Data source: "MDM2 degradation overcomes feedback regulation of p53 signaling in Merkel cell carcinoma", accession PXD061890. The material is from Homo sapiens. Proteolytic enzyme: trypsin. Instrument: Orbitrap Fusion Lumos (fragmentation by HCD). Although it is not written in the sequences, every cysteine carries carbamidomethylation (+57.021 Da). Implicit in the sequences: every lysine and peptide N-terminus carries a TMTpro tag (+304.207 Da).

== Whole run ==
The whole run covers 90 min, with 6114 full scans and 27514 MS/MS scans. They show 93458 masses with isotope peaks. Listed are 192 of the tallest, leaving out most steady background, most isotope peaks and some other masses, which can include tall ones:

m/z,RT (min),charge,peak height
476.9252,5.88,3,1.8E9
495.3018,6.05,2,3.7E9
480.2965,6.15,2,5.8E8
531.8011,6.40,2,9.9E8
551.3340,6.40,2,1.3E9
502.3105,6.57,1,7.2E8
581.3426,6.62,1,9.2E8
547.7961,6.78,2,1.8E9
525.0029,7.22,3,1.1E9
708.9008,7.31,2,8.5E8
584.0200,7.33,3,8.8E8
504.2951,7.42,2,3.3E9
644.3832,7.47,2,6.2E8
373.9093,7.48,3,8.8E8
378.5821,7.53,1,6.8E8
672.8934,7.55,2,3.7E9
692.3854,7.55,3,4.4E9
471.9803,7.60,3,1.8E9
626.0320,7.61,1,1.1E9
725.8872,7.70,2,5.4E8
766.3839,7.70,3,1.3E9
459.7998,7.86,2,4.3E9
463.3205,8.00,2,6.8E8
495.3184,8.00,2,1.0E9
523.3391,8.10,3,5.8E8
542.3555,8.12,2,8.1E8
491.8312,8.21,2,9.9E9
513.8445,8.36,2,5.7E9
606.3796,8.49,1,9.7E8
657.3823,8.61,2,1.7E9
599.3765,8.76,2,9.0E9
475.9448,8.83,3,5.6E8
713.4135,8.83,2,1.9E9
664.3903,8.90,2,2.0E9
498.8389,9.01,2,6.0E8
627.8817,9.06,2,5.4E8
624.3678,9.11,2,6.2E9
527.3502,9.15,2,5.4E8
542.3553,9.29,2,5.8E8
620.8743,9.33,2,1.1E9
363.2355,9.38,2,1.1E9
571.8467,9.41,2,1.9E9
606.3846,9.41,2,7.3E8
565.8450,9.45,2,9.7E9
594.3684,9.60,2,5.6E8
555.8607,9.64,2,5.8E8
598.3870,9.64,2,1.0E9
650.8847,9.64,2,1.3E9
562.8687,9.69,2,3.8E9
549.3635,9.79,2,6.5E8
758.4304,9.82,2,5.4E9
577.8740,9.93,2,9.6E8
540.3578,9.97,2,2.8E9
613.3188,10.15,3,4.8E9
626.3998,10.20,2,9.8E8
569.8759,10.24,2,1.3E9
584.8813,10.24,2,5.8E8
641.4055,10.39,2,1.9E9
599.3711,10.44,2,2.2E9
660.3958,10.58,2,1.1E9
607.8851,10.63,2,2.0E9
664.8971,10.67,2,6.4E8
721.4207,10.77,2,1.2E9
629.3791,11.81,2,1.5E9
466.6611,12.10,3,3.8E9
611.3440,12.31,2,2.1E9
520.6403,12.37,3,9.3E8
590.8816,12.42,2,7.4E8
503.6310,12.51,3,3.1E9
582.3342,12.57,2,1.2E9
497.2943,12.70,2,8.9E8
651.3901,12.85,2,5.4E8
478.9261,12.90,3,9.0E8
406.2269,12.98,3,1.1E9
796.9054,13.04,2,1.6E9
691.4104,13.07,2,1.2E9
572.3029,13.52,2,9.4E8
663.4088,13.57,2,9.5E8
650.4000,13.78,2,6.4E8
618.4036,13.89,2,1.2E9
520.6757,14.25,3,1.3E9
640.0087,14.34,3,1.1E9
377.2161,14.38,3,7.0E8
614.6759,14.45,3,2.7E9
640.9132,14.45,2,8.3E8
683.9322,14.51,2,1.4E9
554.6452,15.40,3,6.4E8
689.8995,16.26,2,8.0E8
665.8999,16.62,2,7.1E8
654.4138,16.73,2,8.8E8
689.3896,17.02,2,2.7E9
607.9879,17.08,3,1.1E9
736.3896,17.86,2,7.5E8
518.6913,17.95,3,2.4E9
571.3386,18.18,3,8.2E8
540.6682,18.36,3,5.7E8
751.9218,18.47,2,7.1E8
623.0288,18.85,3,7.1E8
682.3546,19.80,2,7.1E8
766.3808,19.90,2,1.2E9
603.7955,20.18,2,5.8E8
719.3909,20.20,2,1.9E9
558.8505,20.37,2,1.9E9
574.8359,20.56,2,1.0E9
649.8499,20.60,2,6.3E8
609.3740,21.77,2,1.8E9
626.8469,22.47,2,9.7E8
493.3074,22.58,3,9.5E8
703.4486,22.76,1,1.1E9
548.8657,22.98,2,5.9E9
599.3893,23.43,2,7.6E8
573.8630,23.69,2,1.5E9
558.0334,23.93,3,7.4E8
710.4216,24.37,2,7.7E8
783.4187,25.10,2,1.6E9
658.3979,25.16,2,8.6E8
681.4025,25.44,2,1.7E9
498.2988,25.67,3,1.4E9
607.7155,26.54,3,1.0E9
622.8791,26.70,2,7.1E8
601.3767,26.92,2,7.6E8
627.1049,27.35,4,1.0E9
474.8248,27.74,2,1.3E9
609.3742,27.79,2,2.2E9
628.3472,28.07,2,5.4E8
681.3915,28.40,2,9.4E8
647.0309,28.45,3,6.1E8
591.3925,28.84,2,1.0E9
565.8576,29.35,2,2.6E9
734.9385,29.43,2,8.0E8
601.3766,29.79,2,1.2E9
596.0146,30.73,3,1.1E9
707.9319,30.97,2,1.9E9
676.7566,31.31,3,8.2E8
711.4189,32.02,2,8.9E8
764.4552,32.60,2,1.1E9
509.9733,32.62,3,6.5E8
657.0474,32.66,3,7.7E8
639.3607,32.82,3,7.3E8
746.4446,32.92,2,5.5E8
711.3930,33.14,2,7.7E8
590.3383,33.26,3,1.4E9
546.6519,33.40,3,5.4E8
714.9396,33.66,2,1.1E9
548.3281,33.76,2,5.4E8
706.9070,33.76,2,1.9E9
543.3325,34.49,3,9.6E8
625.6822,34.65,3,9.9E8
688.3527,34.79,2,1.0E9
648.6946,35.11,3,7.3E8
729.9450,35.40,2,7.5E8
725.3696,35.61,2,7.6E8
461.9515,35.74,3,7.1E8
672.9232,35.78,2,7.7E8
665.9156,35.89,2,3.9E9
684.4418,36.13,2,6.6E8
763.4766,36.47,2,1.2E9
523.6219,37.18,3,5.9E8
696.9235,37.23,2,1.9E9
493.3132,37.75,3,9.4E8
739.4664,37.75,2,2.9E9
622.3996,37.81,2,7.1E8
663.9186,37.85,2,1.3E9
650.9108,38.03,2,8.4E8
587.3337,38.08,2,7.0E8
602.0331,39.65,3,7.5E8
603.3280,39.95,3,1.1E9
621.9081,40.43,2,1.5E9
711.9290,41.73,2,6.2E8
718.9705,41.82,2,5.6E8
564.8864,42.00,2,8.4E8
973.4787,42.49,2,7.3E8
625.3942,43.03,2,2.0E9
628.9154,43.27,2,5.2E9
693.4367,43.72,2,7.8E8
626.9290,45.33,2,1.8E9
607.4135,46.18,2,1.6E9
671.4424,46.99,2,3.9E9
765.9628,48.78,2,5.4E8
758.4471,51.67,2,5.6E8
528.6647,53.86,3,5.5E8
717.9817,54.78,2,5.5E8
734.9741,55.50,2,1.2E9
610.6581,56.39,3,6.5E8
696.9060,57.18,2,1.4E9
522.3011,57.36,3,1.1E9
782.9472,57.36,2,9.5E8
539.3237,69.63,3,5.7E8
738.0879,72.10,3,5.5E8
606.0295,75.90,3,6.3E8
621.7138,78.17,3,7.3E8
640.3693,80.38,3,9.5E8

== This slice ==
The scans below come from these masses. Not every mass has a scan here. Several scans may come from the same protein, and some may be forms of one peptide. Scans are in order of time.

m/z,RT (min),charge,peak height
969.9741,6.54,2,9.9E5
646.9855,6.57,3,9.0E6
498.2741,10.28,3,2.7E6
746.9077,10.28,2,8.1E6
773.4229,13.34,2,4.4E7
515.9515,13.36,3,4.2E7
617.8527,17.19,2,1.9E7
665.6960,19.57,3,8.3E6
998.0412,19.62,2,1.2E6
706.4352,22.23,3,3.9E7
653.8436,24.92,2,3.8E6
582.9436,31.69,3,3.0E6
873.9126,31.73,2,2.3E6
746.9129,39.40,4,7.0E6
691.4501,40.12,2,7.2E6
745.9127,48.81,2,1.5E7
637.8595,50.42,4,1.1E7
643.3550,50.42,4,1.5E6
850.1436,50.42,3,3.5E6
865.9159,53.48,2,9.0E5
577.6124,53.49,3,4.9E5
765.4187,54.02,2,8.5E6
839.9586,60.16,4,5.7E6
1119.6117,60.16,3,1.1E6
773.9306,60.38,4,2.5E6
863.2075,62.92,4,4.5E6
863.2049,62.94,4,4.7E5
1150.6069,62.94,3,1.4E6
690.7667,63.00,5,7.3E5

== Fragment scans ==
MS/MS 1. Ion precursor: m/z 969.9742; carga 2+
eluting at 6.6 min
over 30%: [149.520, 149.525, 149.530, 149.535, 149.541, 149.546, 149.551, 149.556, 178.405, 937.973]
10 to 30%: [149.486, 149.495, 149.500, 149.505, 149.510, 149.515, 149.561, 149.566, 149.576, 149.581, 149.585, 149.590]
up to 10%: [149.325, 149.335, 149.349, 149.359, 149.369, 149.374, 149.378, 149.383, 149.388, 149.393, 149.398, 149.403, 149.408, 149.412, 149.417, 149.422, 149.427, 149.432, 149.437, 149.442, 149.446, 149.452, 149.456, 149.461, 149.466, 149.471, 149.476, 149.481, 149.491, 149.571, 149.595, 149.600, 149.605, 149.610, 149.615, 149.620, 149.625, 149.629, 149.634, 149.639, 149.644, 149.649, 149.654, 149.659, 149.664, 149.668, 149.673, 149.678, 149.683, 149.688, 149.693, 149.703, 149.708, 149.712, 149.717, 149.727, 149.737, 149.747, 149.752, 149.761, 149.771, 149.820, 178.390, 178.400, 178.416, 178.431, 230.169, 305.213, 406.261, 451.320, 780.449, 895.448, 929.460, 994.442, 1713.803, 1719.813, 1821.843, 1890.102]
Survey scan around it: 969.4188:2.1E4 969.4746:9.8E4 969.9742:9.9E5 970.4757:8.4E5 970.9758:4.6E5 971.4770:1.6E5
Proposed peptide: TCM(ox)SEETSNQK
Assignment confidence: 0.90
Also possible: none found
Protein: Vascular endothelial zinc finger 1 (VEZF1, Q14119)
Peak labels: 937.973: p-CH4SO++; 451.320: y1+; 406.261: b1+; 780.449: y4+; 994.442: b6-CH4SO+; 305.213: intact tag

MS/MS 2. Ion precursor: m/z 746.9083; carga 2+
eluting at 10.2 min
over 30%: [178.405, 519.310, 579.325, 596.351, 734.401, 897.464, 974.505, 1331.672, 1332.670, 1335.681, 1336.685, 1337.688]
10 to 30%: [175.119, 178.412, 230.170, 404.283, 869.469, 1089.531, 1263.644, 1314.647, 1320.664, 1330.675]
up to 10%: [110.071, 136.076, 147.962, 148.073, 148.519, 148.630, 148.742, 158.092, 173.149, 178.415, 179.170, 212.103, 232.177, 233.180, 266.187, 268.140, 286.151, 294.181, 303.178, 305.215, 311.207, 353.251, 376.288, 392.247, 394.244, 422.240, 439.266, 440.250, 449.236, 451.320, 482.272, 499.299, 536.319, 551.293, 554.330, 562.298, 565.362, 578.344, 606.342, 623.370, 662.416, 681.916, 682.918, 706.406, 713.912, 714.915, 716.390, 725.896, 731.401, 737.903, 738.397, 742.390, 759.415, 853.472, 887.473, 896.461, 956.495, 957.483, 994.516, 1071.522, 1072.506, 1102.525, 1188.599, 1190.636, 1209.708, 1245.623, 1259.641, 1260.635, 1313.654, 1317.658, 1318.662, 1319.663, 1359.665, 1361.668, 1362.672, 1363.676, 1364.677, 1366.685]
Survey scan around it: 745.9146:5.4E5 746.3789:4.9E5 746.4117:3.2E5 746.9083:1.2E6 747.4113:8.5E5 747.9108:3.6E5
Proposed peptide: VDSQYPPVQR
Assignment confidence: 0.99
Also possible: none found
Protein: Nuclear pore complex protein Nup153 (NUP153, P49790)
Peak labels: 974.505: y8+; 897.464: b5+; 596.351: y5+; 579.325: y5-NH3+; 519.310: b2+; 734.401: b4+; 1089.531: y9+; 175.119: y1+; 404.283: b1+; 869.469: a5+; 376.288: a1+; 759.415: y6+; 422.240: internal PPVQ; 305.215: intact tag; 136.076: imm Y; 294.181: internal PPV; 606.342: b3+; 738.397: p-NH3++; 499.299: y4+; 706.406: a4+; 737.903: p-H2O++; 303.178: y2+; 887.473: y7+; 286.151: y2-NH3+; 742.390: y6-NH3+; 716.390: b4-H2O+; 1190.636: b8+; 994.516: b6+; 482.272: y4-NH3+; 1072.506: y9-NH3+; 957.483: y8-NH3+; 578.344: a3+; 956.495: y8-H2O+; 1071.522: y9-H2O+; 158.092: y1-NH3+

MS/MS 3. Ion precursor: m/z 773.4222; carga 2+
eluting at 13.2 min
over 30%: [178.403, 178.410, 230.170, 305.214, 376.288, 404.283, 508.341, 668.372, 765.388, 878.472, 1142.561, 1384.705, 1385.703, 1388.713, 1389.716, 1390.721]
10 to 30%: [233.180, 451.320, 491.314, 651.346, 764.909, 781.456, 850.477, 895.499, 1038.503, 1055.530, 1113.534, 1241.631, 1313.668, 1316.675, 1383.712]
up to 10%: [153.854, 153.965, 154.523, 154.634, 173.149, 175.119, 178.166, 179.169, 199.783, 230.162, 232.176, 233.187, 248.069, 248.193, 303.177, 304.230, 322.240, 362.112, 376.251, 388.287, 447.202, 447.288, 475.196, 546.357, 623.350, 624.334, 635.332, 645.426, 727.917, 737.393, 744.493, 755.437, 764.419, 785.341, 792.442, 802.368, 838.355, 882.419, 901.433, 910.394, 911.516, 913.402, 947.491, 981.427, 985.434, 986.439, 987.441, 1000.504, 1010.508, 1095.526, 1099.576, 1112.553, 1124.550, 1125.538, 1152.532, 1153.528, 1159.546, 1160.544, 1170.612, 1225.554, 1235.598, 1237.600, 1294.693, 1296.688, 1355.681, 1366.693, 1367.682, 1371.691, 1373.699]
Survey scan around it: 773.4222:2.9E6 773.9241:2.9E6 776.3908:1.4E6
Proposed peptide: VSCNICGK
Assignment confidence: 0.99
Also possible: none found
Protein: Vascular endothelial zinc finger 1 (VEZF1, Q14119)
Peak labels: 668.372: y3+; 1142.561: y7+; 404.283: b1+; 765.388: b4+; 878.472: b5+; 508.341: y2+; 305.214: intact tag; 376.288: a1+; 1038.503: b6+; 781.456: y4+; 895.499: y5+; 451.320: y1+; 491.314: b2+; 1055.530: y6+; 850.477: a5+; 764.909: p-NH3++; 651.346: b3+; 1095.526: b7+; 1010.508: a6+; 764.419: p-H2O++; 737.393: a4+; 623.350: a3+; 475.196: internal SCNI; 1125.538: y7-NH3+; 1124.550: y7-H2O+; 362.112: internal SCN

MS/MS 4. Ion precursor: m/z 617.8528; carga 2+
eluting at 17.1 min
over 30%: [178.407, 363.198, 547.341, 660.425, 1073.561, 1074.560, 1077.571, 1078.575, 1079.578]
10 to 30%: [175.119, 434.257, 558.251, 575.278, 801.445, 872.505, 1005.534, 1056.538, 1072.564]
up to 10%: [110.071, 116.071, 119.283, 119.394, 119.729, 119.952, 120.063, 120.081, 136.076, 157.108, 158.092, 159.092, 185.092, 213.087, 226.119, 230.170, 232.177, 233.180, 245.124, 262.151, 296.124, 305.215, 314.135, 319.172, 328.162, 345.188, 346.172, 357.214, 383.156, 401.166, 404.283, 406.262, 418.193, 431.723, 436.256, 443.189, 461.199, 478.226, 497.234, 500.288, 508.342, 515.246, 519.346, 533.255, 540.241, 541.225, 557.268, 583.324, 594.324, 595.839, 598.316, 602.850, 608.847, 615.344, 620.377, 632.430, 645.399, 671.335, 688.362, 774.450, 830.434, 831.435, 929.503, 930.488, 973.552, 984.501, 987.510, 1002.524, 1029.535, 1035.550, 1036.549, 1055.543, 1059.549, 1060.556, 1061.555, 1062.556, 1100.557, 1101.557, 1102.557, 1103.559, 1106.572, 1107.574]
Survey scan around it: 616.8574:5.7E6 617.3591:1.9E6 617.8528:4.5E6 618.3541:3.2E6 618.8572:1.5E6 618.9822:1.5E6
Proposed peptide: ELIPDTSR
Assignment confidence: 0.99
Also possible: none found
Protein: Nuclear cap-binding protein subunit 3 (NCBP3, Q53F19)
Peak labels: 363.198: y3+; 660.425: b3+; 547.341: b2+; 872.505: b5+; 575.278: y5+; 175.119: y1+; 801.445: y7+; 434.257: b1+; 558.251: y5-NH3+; 608.847: p-H2O++; 632.430: a3+; 314.135: internal PDT; 245.124: y2-NH3+; 262.151: y2+; 346.172: y3-NH3+; 688.362: y6+; 345.188: y3-H2O+; 158.092: y1-NH3+; 406.262: a1+; 305.215: intact tag; 461.199: y4-NH3+; 519.346: a2+; 973.552: b6+; 296.124: internal PDT-H2O; 401.166: internal PDTS; 557.268: y5-H2O+; 478.226: y4+; 671.335: y6-NH3+; 157.108: y1-H2O+

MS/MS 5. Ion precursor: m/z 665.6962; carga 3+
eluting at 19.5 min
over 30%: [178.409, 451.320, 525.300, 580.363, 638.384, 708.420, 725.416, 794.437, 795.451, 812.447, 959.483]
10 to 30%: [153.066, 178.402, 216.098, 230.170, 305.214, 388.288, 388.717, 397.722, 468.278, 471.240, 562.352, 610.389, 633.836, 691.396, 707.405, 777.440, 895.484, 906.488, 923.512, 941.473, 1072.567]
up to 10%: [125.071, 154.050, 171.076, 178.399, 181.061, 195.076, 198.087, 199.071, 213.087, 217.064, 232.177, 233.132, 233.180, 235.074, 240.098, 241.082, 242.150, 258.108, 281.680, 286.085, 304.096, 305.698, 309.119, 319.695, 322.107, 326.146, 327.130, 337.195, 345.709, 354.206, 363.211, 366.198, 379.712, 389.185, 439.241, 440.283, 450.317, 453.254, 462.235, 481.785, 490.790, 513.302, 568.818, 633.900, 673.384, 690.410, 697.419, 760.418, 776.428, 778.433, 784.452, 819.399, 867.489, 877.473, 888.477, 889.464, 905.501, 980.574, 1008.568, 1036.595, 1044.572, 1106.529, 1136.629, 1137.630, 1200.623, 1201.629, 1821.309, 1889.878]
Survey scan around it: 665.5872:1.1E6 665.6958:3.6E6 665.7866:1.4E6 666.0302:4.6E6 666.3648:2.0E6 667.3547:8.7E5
Proposed peptide: YGISSM(ox)IQSQEK
Assignment confidence: 0.99
Also possible: none found
Protein: Aspartate--tRNA ligase, cytoplasmic (DARS1, P14868)
Peak labels: 451.320: y1+; 795.451: y4+; 580.363: y2+; 959.483: b6+; 525.300: b2+; 638.384: b3+; 725.416: b4+; 794.437: b5-H2O+; 812.447: b5+; 708.420: y3+; 895.484: b6-CH4SO+; 923.512: y5+; 1072.567: b7+; 691.396: y3-NH3+; 906.488: y5-NH3+; 468.278: b1+; 707.405: b4-H2O+; 941.473: b6-H2O+; 610.389: a3+; 305.214: intact tag; 562.352: y2-H2O+; 777.440: y4-H2O+; 216.098: internal QS; 345.709: y3-H2O++; 242.150: internal IQ; 1008.568: b7-CH4SO+; 453.254: y5-H2O++; 198.087: internal QS-H2O; 235.074: internal SM(ox); 778.433: y4-NH3+; 217.064: internal SM(ox)-H2O; 905.501: y5-H2O+; 1044.572: a7+; 690.410: y3-H2O+; 784.452: a5+; 304.096: internal SSM(ox)-H2O; 1201.629: b8+ iso1; 389.185: internal M(ox)IQ; 1036.595: y6+; 440.283: a1+; 1200.623: b8+; 322.107: internal SSM(ox); 258.108: internal QE; 1137.630: b8-CH4SO+ iso1; 697.419: a4+; 281.680: y2-H2O++; 1136.629: b8-CH4SO+; 240.098: internal QE-H2O

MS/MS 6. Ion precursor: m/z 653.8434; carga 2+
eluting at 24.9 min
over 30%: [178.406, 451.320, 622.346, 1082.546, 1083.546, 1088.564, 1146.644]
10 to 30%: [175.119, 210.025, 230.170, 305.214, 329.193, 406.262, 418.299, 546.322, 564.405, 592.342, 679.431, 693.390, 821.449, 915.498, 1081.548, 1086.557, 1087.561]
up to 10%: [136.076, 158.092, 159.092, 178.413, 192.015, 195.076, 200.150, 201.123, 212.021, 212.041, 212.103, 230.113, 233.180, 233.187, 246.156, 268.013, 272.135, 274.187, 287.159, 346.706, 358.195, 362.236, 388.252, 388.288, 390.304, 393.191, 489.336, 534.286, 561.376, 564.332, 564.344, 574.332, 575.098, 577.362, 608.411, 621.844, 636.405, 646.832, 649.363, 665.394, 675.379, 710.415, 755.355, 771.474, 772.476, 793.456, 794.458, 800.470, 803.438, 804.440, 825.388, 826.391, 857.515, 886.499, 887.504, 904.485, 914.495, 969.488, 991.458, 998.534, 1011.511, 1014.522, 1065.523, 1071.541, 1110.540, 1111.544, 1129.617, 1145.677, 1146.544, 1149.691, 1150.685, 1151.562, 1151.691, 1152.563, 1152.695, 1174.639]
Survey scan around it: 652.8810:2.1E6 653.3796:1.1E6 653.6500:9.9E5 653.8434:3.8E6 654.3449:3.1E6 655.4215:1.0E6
Proposed peptide: IAFYDM(ox)AR
Assignment confidence: 0.70
Also possible: something else (confidence 0.30)
Protein: V-type proton ATPase catalytic subunit A (ATP6V1A, P38606), if the peptide is right
Peak labels: 329.193: y3-CH4SO+; 175.119: y1+; 418.299: b1+; 305.214: intact tag; 914.495: b5+; 621.844: p-CH4SO++; 489.336: b2+; 636.405: b3+; 390.304: a1+; 393.191: y3+; 158.092: y1-NH3+; 246.156: y2+; 825.388: y7-CH4SO+; 608.411: a3+; 136.076: imm Y; 886.499: a5+

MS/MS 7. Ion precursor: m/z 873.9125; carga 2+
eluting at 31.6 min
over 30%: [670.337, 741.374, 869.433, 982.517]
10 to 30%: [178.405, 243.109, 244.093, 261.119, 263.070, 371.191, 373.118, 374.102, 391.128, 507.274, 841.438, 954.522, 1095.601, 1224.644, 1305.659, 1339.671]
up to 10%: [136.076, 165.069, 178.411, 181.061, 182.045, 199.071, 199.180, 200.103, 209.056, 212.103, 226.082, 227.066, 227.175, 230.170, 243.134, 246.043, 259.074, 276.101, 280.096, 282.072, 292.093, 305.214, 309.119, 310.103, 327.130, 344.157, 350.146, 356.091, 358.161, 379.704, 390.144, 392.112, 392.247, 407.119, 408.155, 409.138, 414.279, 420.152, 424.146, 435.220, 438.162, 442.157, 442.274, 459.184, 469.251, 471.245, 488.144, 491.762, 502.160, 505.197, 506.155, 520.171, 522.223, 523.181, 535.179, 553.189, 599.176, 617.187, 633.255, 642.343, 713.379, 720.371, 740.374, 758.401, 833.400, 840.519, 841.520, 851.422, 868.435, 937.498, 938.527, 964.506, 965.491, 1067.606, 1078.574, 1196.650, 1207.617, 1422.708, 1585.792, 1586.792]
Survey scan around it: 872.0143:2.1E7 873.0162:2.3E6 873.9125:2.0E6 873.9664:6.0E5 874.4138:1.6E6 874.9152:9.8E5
Proposed peptide: SDYAQLLEDM(ox)QN
Assignment confidence: 0.99
Also possible: none found
Protein: V-type proton ATPase catalytic subunit A (ATP6V1A, P38606)
Peak labels: 869.433: b5+; 982.517: b6+; 741.374: b4+; 670.337: b3+; 1095.601: b7+; 507.274: b2+; 243.109: y2-H2O+; 391.128: y3-NH3+; 374.102: internal EDM(ox)-H2O; 1224.644: b8+; 1339.671: b9+; 841.438: a5+; 244.093: y2-NH3+; 261.119: y2+; 263.070: internal DM(ox); 954.522: a6+; 276.101: internal M(ox)Q; 408.155: y3+; 392.247: b1+; 358.161: internal LED; 392.112: internal EDM(ox); 713.379: a4+; 1067.606: a7+; 965.491: b6-NH3+; 642.343: a3+; 506.155: y4-NH3+; 505.197: internal LEDM(ox); 199.180: internal LL-CO; 305.214: intact tag; 523.181: y4+; 459.184: y4-CH4SO+; 964.506: b6-H2O+; 200.103: internal AQ; 243.134: internal LE; 851.422: b5-H2O+; 344.157: y3-CH4SO+; 1078.574: b7-NH3+; 520.171: internal EDM(ox)Q; 471.245: internal LLED; 136.076: imm Y; 1196.650: a8+; 1422.708: b10-CH4SO+; 1207.617: b8-NH3+; 227.175: internal LL; 390.144: y3-H2O+

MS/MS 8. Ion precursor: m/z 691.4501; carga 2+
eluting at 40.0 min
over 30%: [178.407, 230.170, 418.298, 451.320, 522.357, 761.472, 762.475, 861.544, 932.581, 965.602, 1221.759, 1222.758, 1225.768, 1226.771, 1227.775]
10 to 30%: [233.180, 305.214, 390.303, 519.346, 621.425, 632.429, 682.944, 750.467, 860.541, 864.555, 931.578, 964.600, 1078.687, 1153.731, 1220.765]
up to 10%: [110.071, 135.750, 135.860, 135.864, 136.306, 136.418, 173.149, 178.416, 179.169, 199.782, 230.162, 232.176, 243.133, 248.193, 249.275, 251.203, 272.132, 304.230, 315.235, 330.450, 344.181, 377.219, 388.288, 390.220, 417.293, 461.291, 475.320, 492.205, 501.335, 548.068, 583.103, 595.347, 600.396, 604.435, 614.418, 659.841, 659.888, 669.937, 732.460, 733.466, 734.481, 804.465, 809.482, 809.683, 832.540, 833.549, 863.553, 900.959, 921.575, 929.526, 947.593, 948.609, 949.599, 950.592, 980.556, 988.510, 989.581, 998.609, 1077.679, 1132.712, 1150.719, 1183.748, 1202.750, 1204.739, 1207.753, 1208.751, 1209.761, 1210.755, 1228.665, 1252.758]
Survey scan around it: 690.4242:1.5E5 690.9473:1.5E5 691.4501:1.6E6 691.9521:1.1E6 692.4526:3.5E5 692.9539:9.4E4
Proposed peptide: ITLEVAK
Assignment confidence: 0.99
Also possible: none found
Protein: V-type proton ATPase catalytic subunit A (ATP6V1A, P38606)
Peak labels: 418.298: b1+; 522.357: y2+; 761.472: b4+; 451.320: y1+; 305.214: intact tag; 621.425: y3+; 390.303: a1+; 519.346: b2+; 964.600: y6+; 860.541: b5+; 750.467: y4+; 632.429: b3+; 931.578: b6+; 863.553: y5+; 604.435: a3+; 614.418: b3-H2O+; 732.460: y4-H2O+; 501.335: b2-H2O+; 344.181: internal TLE; 832.540: a5+

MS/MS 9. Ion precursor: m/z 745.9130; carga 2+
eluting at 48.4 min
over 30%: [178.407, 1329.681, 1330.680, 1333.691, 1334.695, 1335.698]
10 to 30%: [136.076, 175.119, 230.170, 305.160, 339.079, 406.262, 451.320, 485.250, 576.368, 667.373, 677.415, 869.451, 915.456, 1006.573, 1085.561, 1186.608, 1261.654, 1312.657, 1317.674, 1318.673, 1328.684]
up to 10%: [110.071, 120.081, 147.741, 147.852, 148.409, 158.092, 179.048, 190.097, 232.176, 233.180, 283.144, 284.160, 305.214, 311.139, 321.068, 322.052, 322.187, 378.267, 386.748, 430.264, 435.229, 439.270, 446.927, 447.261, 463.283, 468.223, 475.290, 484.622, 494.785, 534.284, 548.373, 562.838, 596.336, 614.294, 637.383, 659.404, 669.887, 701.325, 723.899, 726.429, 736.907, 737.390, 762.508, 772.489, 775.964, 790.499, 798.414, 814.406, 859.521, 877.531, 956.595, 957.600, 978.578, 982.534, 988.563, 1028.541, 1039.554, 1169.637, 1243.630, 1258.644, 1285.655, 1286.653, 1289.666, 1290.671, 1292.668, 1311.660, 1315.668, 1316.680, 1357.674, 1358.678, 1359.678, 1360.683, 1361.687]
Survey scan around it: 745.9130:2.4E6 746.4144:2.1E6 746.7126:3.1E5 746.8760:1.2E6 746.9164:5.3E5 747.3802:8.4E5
Proposed peptide: TGITLSEYFR
Assignment confidence: 0.99
Also possible: none found
Protein: V-type proton ATPase catalytic subunit A (ATP6V1A, P38606)
Peak labels: 175.119: y1+; 485.250: y3+; 1085.561: y9+; 1006.573: b7+; 576.368: b3+; 915.456: y7+; 677.415: b4+; 136.076: imm Y; 406.262: b1+; 305.160: y2-NH3+; 120.081: imm F; 790.499: b5+; 736.907: p-H2O++; 305.214: intact tag; 468.223: y3-NH3+; 548.373: a3+; 877.531: b6+; 534.284: y9-H2O++; 1169.637: b8+; 701.325: y5+; 859.521: b6-H2O+; 158.092: y1-NH3+; 988.563: b7-H2O+; 463.283: b2+; 814.406: y6+; 659.404: b4-H2O+; 1028.541: y8+; 772.489: b5-H2O+; 322.187: y2+; 378.267: a1+; 762.508: a5+; 978.578: a7+; 614.294: y4+

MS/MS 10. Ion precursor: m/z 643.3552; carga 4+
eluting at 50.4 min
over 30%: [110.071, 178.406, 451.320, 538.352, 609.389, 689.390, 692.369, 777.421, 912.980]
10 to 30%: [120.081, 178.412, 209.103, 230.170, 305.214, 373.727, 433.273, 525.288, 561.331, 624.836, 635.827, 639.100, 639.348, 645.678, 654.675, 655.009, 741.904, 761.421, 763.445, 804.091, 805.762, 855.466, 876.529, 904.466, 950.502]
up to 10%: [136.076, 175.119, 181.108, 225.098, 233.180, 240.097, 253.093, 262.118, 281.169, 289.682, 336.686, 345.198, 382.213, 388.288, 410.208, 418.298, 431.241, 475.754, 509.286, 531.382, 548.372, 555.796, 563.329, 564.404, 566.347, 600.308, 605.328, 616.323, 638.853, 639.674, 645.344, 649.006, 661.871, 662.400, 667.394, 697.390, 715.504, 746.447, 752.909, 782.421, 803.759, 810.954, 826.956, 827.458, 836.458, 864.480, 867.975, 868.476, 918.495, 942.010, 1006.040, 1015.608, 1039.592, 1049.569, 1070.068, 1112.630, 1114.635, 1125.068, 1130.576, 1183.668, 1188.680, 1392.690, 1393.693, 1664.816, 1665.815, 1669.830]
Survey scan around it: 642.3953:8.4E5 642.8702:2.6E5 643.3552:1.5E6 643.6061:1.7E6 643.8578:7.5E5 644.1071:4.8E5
Proposed peptide: none found

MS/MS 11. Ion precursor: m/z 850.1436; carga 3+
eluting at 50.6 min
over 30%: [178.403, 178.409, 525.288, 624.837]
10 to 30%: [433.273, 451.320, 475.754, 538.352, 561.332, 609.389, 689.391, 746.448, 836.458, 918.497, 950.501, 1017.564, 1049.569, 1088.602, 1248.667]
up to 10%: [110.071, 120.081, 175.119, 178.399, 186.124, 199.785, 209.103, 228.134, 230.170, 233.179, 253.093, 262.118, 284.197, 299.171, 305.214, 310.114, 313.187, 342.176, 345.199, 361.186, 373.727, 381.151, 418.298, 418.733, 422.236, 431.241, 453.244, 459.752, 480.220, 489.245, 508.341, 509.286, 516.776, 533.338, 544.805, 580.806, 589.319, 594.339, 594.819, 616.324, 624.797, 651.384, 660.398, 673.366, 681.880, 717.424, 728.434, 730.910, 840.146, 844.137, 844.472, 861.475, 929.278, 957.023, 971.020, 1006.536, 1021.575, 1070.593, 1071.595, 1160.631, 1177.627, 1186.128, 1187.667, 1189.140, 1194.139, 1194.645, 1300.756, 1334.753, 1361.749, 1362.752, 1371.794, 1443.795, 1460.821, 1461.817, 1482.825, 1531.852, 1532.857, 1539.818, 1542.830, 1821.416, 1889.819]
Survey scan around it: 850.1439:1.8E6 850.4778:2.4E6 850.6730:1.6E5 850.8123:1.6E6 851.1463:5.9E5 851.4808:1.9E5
Proposed peptide: QQQFNVQALVAVGDHASK
Assignment confidence: 0.99
Also possible: none found
Protein: Aspartate--tRNA ligase, cytoplasmic (DARS1, P14868)
Peak labels: 538.352: y2+; 609.389: y3+; 918.497: y6+; 1088.602: y8+; 950.501: b5+; 689.391: b3+; 1049.569: b6+; 746.448: y4+; 451.320: y1+; 836.458: b4+; 433.273: b1+; 1017.564: y7+; 561.332: b2+; 1248.667: b8+; 373.727: y4++; 1177.627: b7+; 459.752: y6++; 1362.752: b9+ iso1; 509.286: y7++; 110.071: imm H; 1187.667: y9+; 544.805: y8++; 1361.749: b9+; 305.214: intact tag; 861.475: y5+; 1371.794: y11+; 594.339: y9++; 262.118: internal FN; 120.081: imm F; 1300.756: y10+; 1461.817: b10+ iso1; 342.176: internal NVQ; 844.472: p-NH3+++; 1460.821: b10+; 310.114: internal GDH; 1021.575: a6+; 431.241: y5++; 381.151: internal GDHA; 209.103: internal HA; 299.171: internal VQA; 228.134: internal VQ; 1532.857: b11+ iso1; 1482.825: y12-NH3+; 489.245: internal QFNV; 284.197: internal ALV; 361.186: internal FNV; 422.236: y5-H2O++; 533.338: a2+; 253.093: internal DH; 1071.595: y8-H2O+ iso1; 1070.593: y8-H2O+; 728.434: y4-H2O+; 313.187: internal QAL; 844.137: p-H2O+++; 1443.795: b10-NH3+; 1531.852: b11+

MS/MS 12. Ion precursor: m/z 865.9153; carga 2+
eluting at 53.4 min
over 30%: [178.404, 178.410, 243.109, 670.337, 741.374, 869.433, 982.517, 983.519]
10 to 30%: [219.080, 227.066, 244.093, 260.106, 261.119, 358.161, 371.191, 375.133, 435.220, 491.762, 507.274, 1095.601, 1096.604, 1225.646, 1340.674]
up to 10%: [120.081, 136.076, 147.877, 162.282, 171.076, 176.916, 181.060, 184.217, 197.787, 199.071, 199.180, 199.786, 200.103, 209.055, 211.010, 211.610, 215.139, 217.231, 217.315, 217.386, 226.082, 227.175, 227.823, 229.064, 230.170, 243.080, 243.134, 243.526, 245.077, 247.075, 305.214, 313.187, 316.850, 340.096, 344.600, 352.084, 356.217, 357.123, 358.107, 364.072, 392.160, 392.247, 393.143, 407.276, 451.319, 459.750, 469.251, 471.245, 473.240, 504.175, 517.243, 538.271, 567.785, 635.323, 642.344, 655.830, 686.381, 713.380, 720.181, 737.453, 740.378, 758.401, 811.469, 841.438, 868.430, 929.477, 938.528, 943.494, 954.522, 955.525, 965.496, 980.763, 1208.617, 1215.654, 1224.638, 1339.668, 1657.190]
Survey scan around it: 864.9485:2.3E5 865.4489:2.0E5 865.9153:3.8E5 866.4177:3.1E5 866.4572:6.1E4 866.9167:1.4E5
Relative to scan 7, the neutral mass is about 15.99 Da lighter. The peaks in common include that scan's b3+, b4+, b5+, b6+, b7+, b8+, b9+ and y2+. Shifted by that mass: scan 7's y3+ to 392.160.
Proposed peptide: SDYAQLLEDMQN
Assignment confidence: 0.99
Also possible: none found
Protein: V-type proton ATPase catalytic subunit A (ATP6V1A, P38606)
Peak labels: 869.433: b5+; 670.337: b3+; 741.374: b4+; 982.517: b6+; 243.109: y2-H2O+; 507.274: b2+; 244.093: y2-NH3+; 358.161: internal LED; 261.119: y2+; 375.133: y3-NH3+; 1096.604: b7+ iso1; 1095.601: b7+; 841.438: a5+; 1339.668: b9+; 1224.638: b8+; 136.076: imm Y; 713.380: a4+; 471.245: internal LLED; 965.496: b6-NH3+; 392.160: y3+; 954.522: a6+; 305.214: intact tag; 642.344: a3+; 313.187: internal AQL; 356.217: internal LLE; 392.247: b1+; 504.175: internal EDMQ

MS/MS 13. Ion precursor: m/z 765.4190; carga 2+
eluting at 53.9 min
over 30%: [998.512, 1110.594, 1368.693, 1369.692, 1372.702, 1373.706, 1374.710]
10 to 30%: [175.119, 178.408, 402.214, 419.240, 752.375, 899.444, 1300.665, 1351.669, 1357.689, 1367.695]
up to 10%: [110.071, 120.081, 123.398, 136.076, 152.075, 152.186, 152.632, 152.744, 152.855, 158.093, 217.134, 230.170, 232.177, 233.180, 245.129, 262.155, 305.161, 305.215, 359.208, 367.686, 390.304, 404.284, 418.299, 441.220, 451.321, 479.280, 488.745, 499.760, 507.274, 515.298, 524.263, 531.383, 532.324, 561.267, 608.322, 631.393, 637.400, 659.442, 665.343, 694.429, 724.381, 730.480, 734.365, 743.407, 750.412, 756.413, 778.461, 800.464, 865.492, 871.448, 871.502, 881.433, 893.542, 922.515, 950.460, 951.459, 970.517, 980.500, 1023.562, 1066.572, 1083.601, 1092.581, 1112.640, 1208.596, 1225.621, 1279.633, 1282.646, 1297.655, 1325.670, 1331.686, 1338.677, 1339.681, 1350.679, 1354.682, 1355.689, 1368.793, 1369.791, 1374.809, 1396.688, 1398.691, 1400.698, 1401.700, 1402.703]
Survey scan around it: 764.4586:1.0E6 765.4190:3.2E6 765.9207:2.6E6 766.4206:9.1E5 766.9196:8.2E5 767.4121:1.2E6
Proposed peptide: DSTGSFVLPFR
Assignment confidence: 0.99
Also possible: none found
Protein: Guanine nucleotide exchange factor C9orf72 (C9orf72, Q96LT7)
Peak labels: 1110.594: y10+; 998.512: b7+; 402.214: y3-NH3+; 899.444: b6+; 419.240: y3+; 175.119: y1+; 752.375: b5+; 1023.562: y9+; 756.413: p-H2O++; 922.515: y8+; 532.324: y4+; 120.081: imm F; 734.365: b5-H2O+; 305.215: intact tag; 881.433: b6-H2O+; 515.298: y4-NH3+; 305.161: y2-NH3+; 970.517: a7+; 871.448: a6+; 865.492: y7+; 507.274: b2+; 608.322: b3+; 778.461: y6+; 631.393: y5+; 665.343: b4+; 1092.581: y10-H2O+; 158.093: y1-NH3+; 479.280: a2+; 724.381: a5+; 980.500: b7-H2O+

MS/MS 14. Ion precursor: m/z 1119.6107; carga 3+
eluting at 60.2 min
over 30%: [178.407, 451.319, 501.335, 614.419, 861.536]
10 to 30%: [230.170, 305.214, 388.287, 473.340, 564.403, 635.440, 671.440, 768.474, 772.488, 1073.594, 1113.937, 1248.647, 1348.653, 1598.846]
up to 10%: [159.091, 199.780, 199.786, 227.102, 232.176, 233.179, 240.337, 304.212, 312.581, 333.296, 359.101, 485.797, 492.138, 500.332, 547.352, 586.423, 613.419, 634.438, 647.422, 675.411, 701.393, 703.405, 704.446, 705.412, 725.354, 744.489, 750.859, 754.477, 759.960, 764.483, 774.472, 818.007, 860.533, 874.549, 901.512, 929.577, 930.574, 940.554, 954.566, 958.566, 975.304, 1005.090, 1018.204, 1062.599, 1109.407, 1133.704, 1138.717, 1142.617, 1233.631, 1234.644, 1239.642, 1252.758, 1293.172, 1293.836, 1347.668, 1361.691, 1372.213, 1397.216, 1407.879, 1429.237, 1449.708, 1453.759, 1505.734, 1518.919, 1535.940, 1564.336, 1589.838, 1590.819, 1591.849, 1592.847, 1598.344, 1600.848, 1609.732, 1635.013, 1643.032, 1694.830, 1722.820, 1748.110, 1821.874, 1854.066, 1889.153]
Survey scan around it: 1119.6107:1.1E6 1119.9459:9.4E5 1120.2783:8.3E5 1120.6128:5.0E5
Proposed peptide: PVIGTWDCDTCLVQNKPEAIK
Assignment confidence: 0.99
Also possible: none found
Protein: Nuclear pore complex protein Nup153 (NUP153, P49790)
Peak labels: 861.536: y5+; 501.335: b2+; 614.419: b3+; 451.319: y1+; 305.214: intact tag; 1073.594: b7+; 1248.647: b16++; 772.488: b5+; 768.474: y8++; 635.440: y3+; 1348.653: b9+; 1113.937: p-NH3+++; 473.340: a2+; 564.403: y2+; 671.440: b4+; 1821.874: b13+; 1005.090: y12++; 1293.836: y6+; 647.422: y6++; 1407.879: y7+; 958.566: b6+; 704.446: y7++; 1535.940: y8+; 1142.617: y14++; 586.423: a3+; 759.960: y8-NH3++; 818.007: y9++; 1609.732: b11+; 1449.708: b10+; 754.477: b5-H2O+; 1453.759: b20++; 1722.820: b12+; 159.091: imm W; 1518.919: y8-NH3+; 940.554: b6-H2O+; 1397.216: b19++; 744.489: a5+; 764.483: y4+; 874.549: y10++; 1233.631: b8+; 1062.599: y13++; 547.352: internal NK; 954.566: y11++; 930.574: a6+; 675.411: internal QNK; 1372.213: y18++; 1361.691: b18++; 1635.013: y9+; 1239.642: b16-H2O++; 1694.830: a12+; 492.138: internal DCDT; 1293.172: y16++; 227.102: internal PE

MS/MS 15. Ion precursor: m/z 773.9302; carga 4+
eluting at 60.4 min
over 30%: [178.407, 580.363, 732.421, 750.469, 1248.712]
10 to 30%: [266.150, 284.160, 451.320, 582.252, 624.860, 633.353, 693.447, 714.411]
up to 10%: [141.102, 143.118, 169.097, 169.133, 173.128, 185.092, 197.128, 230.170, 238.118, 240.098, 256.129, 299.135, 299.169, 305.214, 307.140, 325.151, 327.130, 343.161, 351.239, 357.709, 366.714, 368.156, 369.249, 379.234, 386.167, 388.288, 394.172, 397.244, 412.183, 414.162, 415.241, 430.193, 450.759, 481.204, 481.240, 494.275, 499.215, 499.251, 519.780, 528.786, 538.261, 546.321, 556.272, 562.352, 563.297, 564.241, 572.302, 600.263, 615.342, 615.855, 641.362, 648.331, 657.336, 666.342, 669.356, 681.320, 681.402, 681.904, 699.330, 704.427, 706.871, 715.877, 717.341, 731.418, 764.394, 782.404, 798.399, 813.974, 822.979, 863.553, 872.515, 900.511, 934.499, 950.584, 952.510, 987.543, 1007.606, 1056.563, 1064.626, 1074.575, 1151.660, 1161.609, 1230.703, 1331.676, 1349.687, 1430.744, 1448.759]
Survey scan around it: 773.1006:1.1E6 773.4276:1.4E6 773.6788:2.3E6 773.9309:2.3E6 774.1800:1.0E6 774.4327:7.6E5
Proposed peptide: PGSSVPASSSSTVPVSLPSGGSLGLEK
Assignment confidence: 0.99
Also possible: none found
Protein: Nuclear pore complex protein Nup153 (NUP153, P49790)
Peak labels: 732.421: b5+; 750.469: y4+; 580.363: y2+; 1248.712: y10+; 451.320: y1+; 624.860: y10++; 633.353: b4+; 284.160: internal SVP; 714.411: b5-H2O+; 266.150: internal SVP-H2O; 693.447: y3+; 900.511: b7+; 822.979: y14++; 615.342: b4-H2O+; 256.129: internal PAS; 169.133: internal VP-CO; 704.427: a5+; 987.543: b8+; 863.553: y5+; 1331.676: b12-H2O+; 397.244: internal TVPV; 197.128: internal VP; 238.118: internal PAS-H2O; 1064.626: y8+; 1151.660: y9+; 386.167: internal PSGGS; 1448.759: b13+; 562.352: y2-H2O+; 299.135: internal PSGG; 950.584: y6+; 1007.606: y7+; 141.102: internal PA-CO; 430.193: internal PASSS; 681.904: y11++ iso1; 546.321: b3+; 499.251: internal PSGGSL; 1074.575: b9+; 169.097: internal PA; 1161.609: b10+; 1430.744: b13-H2O+; 681.402: y11++; 305.214: intact tag; 615.855: y10-H2O++; 1349.687: b12+; 872.515: y15++; 343.161: internal PASS; 813.974: y14-H2O++; 185.092: internal PS; 1056.563: b9-H2O+

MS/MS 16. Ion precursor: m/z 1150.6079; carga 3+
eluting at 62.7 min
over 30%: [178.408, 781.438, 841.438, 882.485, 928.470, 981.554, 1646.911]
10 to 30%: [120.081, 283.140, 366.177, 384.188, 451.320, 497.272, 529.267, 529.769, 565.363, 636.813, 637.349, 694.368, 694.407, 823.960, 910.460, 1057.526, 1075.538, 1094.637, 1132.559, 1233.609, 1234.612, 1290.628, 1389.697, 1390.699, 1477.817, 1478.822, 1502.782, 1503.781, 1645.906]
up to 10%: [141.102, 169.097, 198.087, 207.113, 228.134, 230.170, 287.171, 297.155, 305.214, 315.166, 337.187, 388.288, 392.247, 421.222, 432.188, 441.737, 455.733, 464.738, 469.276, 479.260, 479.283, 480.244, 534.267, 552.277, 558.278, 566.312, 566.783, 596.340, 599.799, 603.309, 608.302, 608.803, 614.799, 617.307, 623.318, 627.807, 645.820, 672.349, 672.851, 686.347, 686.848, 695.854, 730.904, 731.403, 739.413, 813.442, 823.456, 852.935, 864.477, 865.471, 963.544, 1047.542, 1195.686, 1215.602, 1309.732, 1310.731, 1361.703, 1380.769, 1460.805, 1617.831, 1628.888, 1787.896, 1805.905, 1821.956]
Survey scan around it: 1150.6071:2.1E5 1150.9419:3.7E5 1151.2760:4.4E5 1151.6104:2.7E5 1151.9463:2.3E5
Proposed peptide: SSSAGFSFGTGVINSTPAPANTIVTSENK
Assignment confidence: 0.99
Also possible: none found
Protein: Nuclear pore complex protein Nup153 (NUP153, P49790)
Peak labels: 882.485: y5+; 981.554: y6+; 841.438: b6+; 781.438: y4+; 928.470: b7+; 1646.911: y13+ iso1; 1478.822: y11+ iso1; 1390.699: b12+ iso1; 1075.538: b8+; 1477.817: y11+; 1645.906: y13+; 1389.697: b12+; 565.363: y2+; 694.368: b5+; 283.140: internal PAN; 1290.628: b11+; 910.460: b7-H2O+; 120.081: imm F; 451.320: y1+; 637.349: b4+; 1132.559: b9+; 1057.526: b8-H2O+; 1094.637: y7+; 694.407: y3+; 1234.612: b10+ iso1; 384.188: internal PANT; 1233.609: b10+; 1503.781: b13+ iso1; 1502.782: b13+; 497.272: internal PANTI; 1195.686: y8+; 813.442: a6+; 566.312: b3+; 739.413: y11++; 1310.731: y9+ iso1; 169.097: internal PA; 1361.703: a12+; 596.340: internal PANTIV; 228.134: internal IN; 392.247: b1+; 731.403: y11-NH3++ iso1; 552.277: internal PAPANT; 315.166: internal INS; 305.214: intact tag; 1047.542: a8+; 1628.888: y13-NH3+; 1309.732: y9+; 337.187: internal PAPA; 823.456: y13++; 864.477: y5-H2O+; 141.102: internal PA-CO; 1215.602: b10-H2O+; 730.904: y11-NH3++; 297.155: internal INS-H2O; 963.544: y6-H2O+; 479.283: b2+; 1380.769: y10+

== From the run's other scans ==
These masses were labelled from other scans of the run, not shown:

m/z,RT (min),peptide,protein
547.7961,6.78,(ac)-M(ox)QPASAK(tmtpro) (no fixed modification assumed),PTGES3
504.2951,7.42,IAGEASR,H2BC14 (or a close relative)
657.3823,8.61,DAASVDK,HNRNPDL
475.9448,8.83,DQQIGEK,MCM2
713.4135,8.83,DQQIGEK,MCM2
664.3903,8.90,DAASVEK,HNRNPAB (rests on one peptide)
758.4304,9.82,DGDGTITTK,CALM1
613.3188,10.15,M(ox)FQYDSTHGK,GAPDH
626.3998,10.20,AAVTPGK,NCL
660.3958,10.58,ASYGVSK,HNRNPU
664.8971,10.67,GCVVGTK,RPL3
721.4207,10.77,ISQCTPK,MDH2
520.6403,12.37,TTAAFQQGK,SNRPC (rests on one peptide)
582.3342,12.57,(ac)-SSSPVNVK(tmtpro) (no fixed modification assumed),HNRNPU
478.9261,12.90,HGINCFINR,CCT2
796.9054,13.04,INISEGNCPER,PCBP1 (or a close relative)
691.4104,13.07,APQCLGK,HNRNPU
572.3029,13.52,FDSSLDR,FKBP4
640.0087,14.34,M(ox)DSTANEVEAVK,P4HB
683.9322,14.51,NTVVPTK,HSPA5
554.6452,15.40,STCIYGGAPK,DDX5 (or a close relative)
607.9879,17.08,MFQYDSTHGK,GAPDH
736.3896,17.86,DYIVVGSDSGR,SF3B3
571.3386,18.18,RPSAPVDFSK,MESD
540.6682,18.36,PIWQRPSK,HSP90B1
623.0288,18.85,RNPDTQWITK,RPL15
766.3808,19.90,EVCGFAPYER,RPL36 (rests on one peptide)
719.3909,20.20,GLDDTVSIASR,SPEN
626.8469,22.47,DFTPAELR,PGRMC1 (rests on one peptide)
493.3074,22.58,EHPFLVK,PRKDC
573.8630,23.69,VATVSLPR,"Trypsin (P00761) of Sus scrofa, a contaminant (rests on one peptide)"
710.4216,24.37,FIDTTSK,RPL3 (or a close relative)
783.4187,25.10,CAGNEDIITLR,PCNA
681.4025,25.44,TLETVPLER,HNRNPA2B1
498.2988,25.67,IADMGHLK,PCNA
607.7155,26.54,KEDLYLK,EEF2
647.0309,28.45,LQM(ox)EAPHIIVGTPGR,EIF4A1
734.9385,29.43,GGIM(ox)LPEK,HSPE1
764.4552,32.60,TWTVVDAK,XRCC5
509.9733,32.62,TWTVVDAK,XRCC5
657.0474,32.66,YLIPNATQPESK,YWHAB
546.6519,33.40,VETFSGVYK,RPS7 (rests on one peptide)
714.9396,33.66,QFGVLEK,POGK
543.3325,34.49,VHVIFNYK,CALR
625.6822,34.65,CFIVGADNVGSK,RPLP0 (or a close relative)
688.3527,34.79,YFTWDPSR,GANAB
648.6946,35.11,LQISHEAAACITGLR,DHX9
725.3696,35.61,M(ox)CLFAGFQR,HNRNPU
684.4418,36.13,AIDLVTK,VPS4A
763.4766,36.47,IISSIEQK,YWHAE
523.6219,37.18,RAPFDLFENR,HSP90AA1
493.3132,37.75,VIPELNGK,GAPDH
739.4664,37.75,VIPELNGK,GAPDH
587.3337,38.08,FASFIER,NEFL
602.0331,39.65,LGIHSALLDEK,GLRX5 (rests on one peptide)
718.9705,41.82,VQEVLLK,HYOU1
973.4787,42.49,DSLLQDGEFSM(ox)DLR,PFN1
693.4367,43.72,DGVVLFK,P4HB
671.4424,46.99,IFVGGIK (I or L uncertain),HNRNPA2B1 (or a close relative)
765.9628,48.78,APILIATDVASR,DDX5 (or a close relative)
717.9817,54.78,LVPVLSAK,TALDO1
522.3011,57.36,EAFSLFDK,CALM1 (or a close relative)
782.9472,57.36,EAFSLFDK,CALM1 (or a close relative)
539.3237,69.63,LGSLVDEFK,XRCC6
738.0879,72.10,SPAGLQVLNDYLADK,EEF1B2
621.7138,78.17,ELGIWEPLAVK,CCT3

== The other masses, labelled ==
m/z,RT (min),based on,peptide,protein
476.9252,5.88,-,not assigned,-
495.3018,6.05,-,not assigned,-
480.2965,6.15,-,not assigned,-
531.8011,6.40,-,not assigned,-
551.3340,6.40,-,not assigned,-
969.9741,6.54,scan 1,TCM(ox)SEETSNQK,VEZF1
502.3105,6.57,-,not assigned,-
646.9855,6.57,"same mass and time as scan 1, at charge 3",TCM(ox)SEETSNQK,VEZF1
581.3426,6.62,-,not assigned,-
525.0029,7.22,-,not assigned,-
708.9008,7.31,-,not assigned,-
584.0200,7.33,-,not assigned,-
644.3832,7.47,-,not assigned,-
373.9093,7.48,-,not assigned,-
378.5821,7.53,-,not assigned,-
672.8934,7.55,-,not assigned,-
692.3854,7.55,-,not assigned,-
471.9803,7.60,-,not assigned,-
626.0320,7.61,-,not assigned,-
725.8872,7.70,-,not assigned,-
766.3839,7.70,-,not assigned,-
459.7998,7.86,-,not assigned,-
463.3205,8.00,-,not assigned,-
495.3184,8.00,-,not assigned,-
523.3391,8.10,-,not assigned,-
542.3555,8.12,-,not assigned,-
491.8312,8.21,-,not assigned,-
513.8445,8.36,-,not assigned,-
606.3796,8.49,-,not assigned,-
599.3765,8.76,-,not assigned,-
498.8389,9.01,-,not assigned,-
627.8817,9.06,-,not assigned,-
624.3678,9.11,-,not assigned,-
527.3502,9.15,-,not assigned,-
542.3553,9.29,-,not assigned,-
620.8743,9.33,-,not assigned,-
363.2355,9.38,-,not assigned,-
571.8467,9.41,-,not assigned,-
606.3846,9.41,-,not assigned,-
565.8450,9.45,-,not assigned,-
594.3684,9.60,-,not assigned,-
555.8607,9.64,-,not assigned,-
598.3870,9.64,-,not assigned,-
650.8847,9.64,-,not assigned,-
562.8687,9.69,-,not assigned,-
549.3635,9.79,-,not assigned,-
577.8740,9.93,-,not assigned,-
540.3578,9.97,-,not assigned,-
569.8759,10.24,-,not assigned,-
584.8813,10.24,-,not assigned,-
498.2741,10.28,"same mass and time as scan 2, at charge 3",VDSQYPPVQR,NUP153
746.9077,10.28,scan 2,VDSQYPPVQR,NUP153
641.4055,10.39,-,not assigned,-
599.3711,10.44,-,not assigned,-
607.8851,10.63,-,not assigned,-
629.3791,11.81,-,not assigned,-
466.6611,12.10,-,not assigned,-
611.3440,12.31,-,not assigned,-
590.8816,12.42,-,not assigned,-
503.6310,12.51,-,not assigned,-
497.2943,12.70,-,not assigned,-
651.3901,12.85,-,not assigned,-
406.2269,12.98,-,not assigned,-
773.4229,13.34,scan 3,VSCNICGK,VEZF1
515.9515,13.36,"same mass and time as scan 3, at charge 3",VSCNICGK,VEZF1
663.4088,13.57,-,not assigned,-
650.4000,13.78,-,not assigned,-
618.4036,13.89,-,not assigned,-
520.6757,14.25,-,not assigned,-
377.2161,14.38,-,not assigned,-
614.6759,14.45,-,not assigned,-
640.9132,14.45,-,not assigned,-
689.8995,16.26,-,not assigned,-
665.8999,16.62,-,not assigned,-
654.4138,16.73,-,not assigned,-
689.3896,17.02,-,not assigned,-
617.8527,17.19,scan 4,ELIPDTSR,NCBP3
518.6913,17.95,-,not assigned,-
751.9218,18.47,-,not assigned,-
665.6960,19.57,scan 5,YGISSM(ox)IQSQEK,DARS1
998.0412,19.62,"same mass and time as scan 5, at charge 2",YGISSM(ox)IQSQEK,DARS1
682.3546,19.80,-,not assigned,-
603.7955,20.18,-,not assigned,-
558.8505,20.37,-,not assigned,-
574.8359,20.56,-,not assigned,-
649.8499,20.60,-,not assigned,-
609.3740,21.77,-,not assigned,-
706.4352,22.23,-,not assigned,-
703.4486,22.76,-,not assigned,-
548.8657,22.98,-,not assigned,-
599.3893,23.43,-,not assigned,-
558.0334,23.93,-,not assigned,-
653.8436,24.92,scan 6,IAFYDM(ox)AR (uncertain),"ATP6V1A, if the peptide is right"
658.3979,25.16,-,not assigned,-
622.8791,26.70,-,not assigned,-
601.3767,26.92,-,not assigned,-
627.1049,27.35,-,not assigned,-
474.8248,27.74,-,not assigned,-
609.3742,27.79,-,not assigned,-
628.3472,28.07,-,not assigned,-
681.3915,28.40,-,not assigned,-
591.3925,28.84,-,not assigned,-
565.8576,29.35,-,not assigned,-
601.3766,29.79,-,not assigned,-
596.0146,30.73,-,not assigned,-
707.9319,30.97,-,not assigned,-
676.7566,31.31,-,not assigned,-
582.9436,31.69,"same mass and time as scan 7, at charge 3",SDYAQLLEDM(ox)QN,ATP6V1A
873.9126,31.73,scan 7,SDYAQLLEDM(ox)QN,ATP6V1A
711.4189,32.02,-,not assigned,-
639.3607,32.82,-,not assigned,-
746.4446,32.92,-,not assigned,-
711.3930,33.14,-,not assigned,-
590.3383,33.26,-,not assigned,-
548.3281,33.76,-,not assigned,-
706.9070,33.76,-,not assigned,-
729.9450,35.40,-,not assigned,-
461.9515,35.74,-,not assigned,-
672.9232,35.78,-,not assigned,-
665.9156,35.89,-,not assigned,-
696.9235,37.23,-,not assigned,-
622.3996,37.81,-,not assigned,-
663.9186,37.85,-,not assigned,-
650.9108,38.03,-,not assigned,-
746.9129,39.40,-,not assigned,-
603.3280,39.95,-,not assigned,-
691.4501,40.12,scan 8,ITLEVAK,ATP6V1A
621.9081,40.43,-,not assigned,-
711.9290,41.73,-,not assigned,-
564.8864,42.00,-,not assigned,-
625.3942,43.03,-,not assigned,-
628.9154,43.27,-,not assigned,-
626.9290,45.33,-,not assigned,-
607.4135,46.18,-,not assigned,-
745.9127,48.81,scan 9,TGITLSEYFR,ATP6V1A
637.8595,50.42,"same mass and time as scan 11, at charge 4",QQQFNVQALVAVGDHASK,DARS1
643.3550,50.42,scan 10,not assigned,-
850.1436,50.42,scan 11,QQQFNVQALVAVGDHASK,DARS1
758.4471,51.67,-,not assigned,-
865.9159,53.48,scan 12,SDYAQLLEDMQN,ATP6V1A
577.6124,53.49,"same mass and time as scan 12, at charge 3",SDYAQLLEDMQN,ATP6V1A
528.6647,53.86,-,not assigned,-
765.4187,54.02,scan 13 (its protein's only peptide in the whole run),DSTGSFVLPFR,C9orf72 (rests on one peptide)
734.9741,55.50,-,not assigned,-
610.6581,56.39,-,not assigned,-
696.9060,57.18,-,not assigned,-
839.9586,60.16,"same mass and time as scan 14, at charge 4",PVIGTWDCDTCLVQNKPEAIK,NUP153
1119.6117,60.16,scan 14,PVIGTWDCDTCLVQNKPEAIK,NUP153
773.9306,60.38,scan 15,PGSSVPASSSSTVPVSLPSGGSLGLEK,NUP153
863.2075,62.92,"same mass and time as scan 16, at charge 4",SSSAGFSFGTGVINSTPAPANTIVTSENK,NUP153
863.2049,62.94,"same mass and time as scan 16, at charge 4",SSSAGFSFGTGVINSTPAPANTIVTSENK,NUP153
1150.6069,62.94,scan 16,SSSAGFSFGTGVINSTPAPANTIVTSENK,NUP153
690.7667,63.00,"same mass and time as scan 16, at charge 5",SSSAGFSFGTGVINSTPAPANTIVTSENK,NUP153
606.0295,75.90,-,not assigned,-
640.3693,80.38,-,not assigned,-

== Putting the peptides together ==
- Scans 1 and 3: 2 peptides of Vascular endothelial zinc finger 1 (VEZF1, Q14119). These scans cover residues 287-294 and 326-336 of its 521 residues.
- Scans 2, 14, 15 and 16: 4 peptides of Nuclear pore complex protein Nup153 (NUP153, P49790). These scans cover residues 357-366, 721-741, 821-847 and 1017-1045 of its 1475 residues.
- Scans 5 and 11: 2 peptides of Aspartate--tRNA ligase, cytoplasmic (DARS1, P14868). These scans cover residues 29-40 and 82-99 of its 501 residues.
- Scans 7, 8, 9 and 12: 3 peptides of V-type proton ATPase catalytic subunit A (ATP6V1A, P38606). These scans cover residues 329-338, 507-513 and 599-610 of its 617 residues. Scan 6 may belong here too.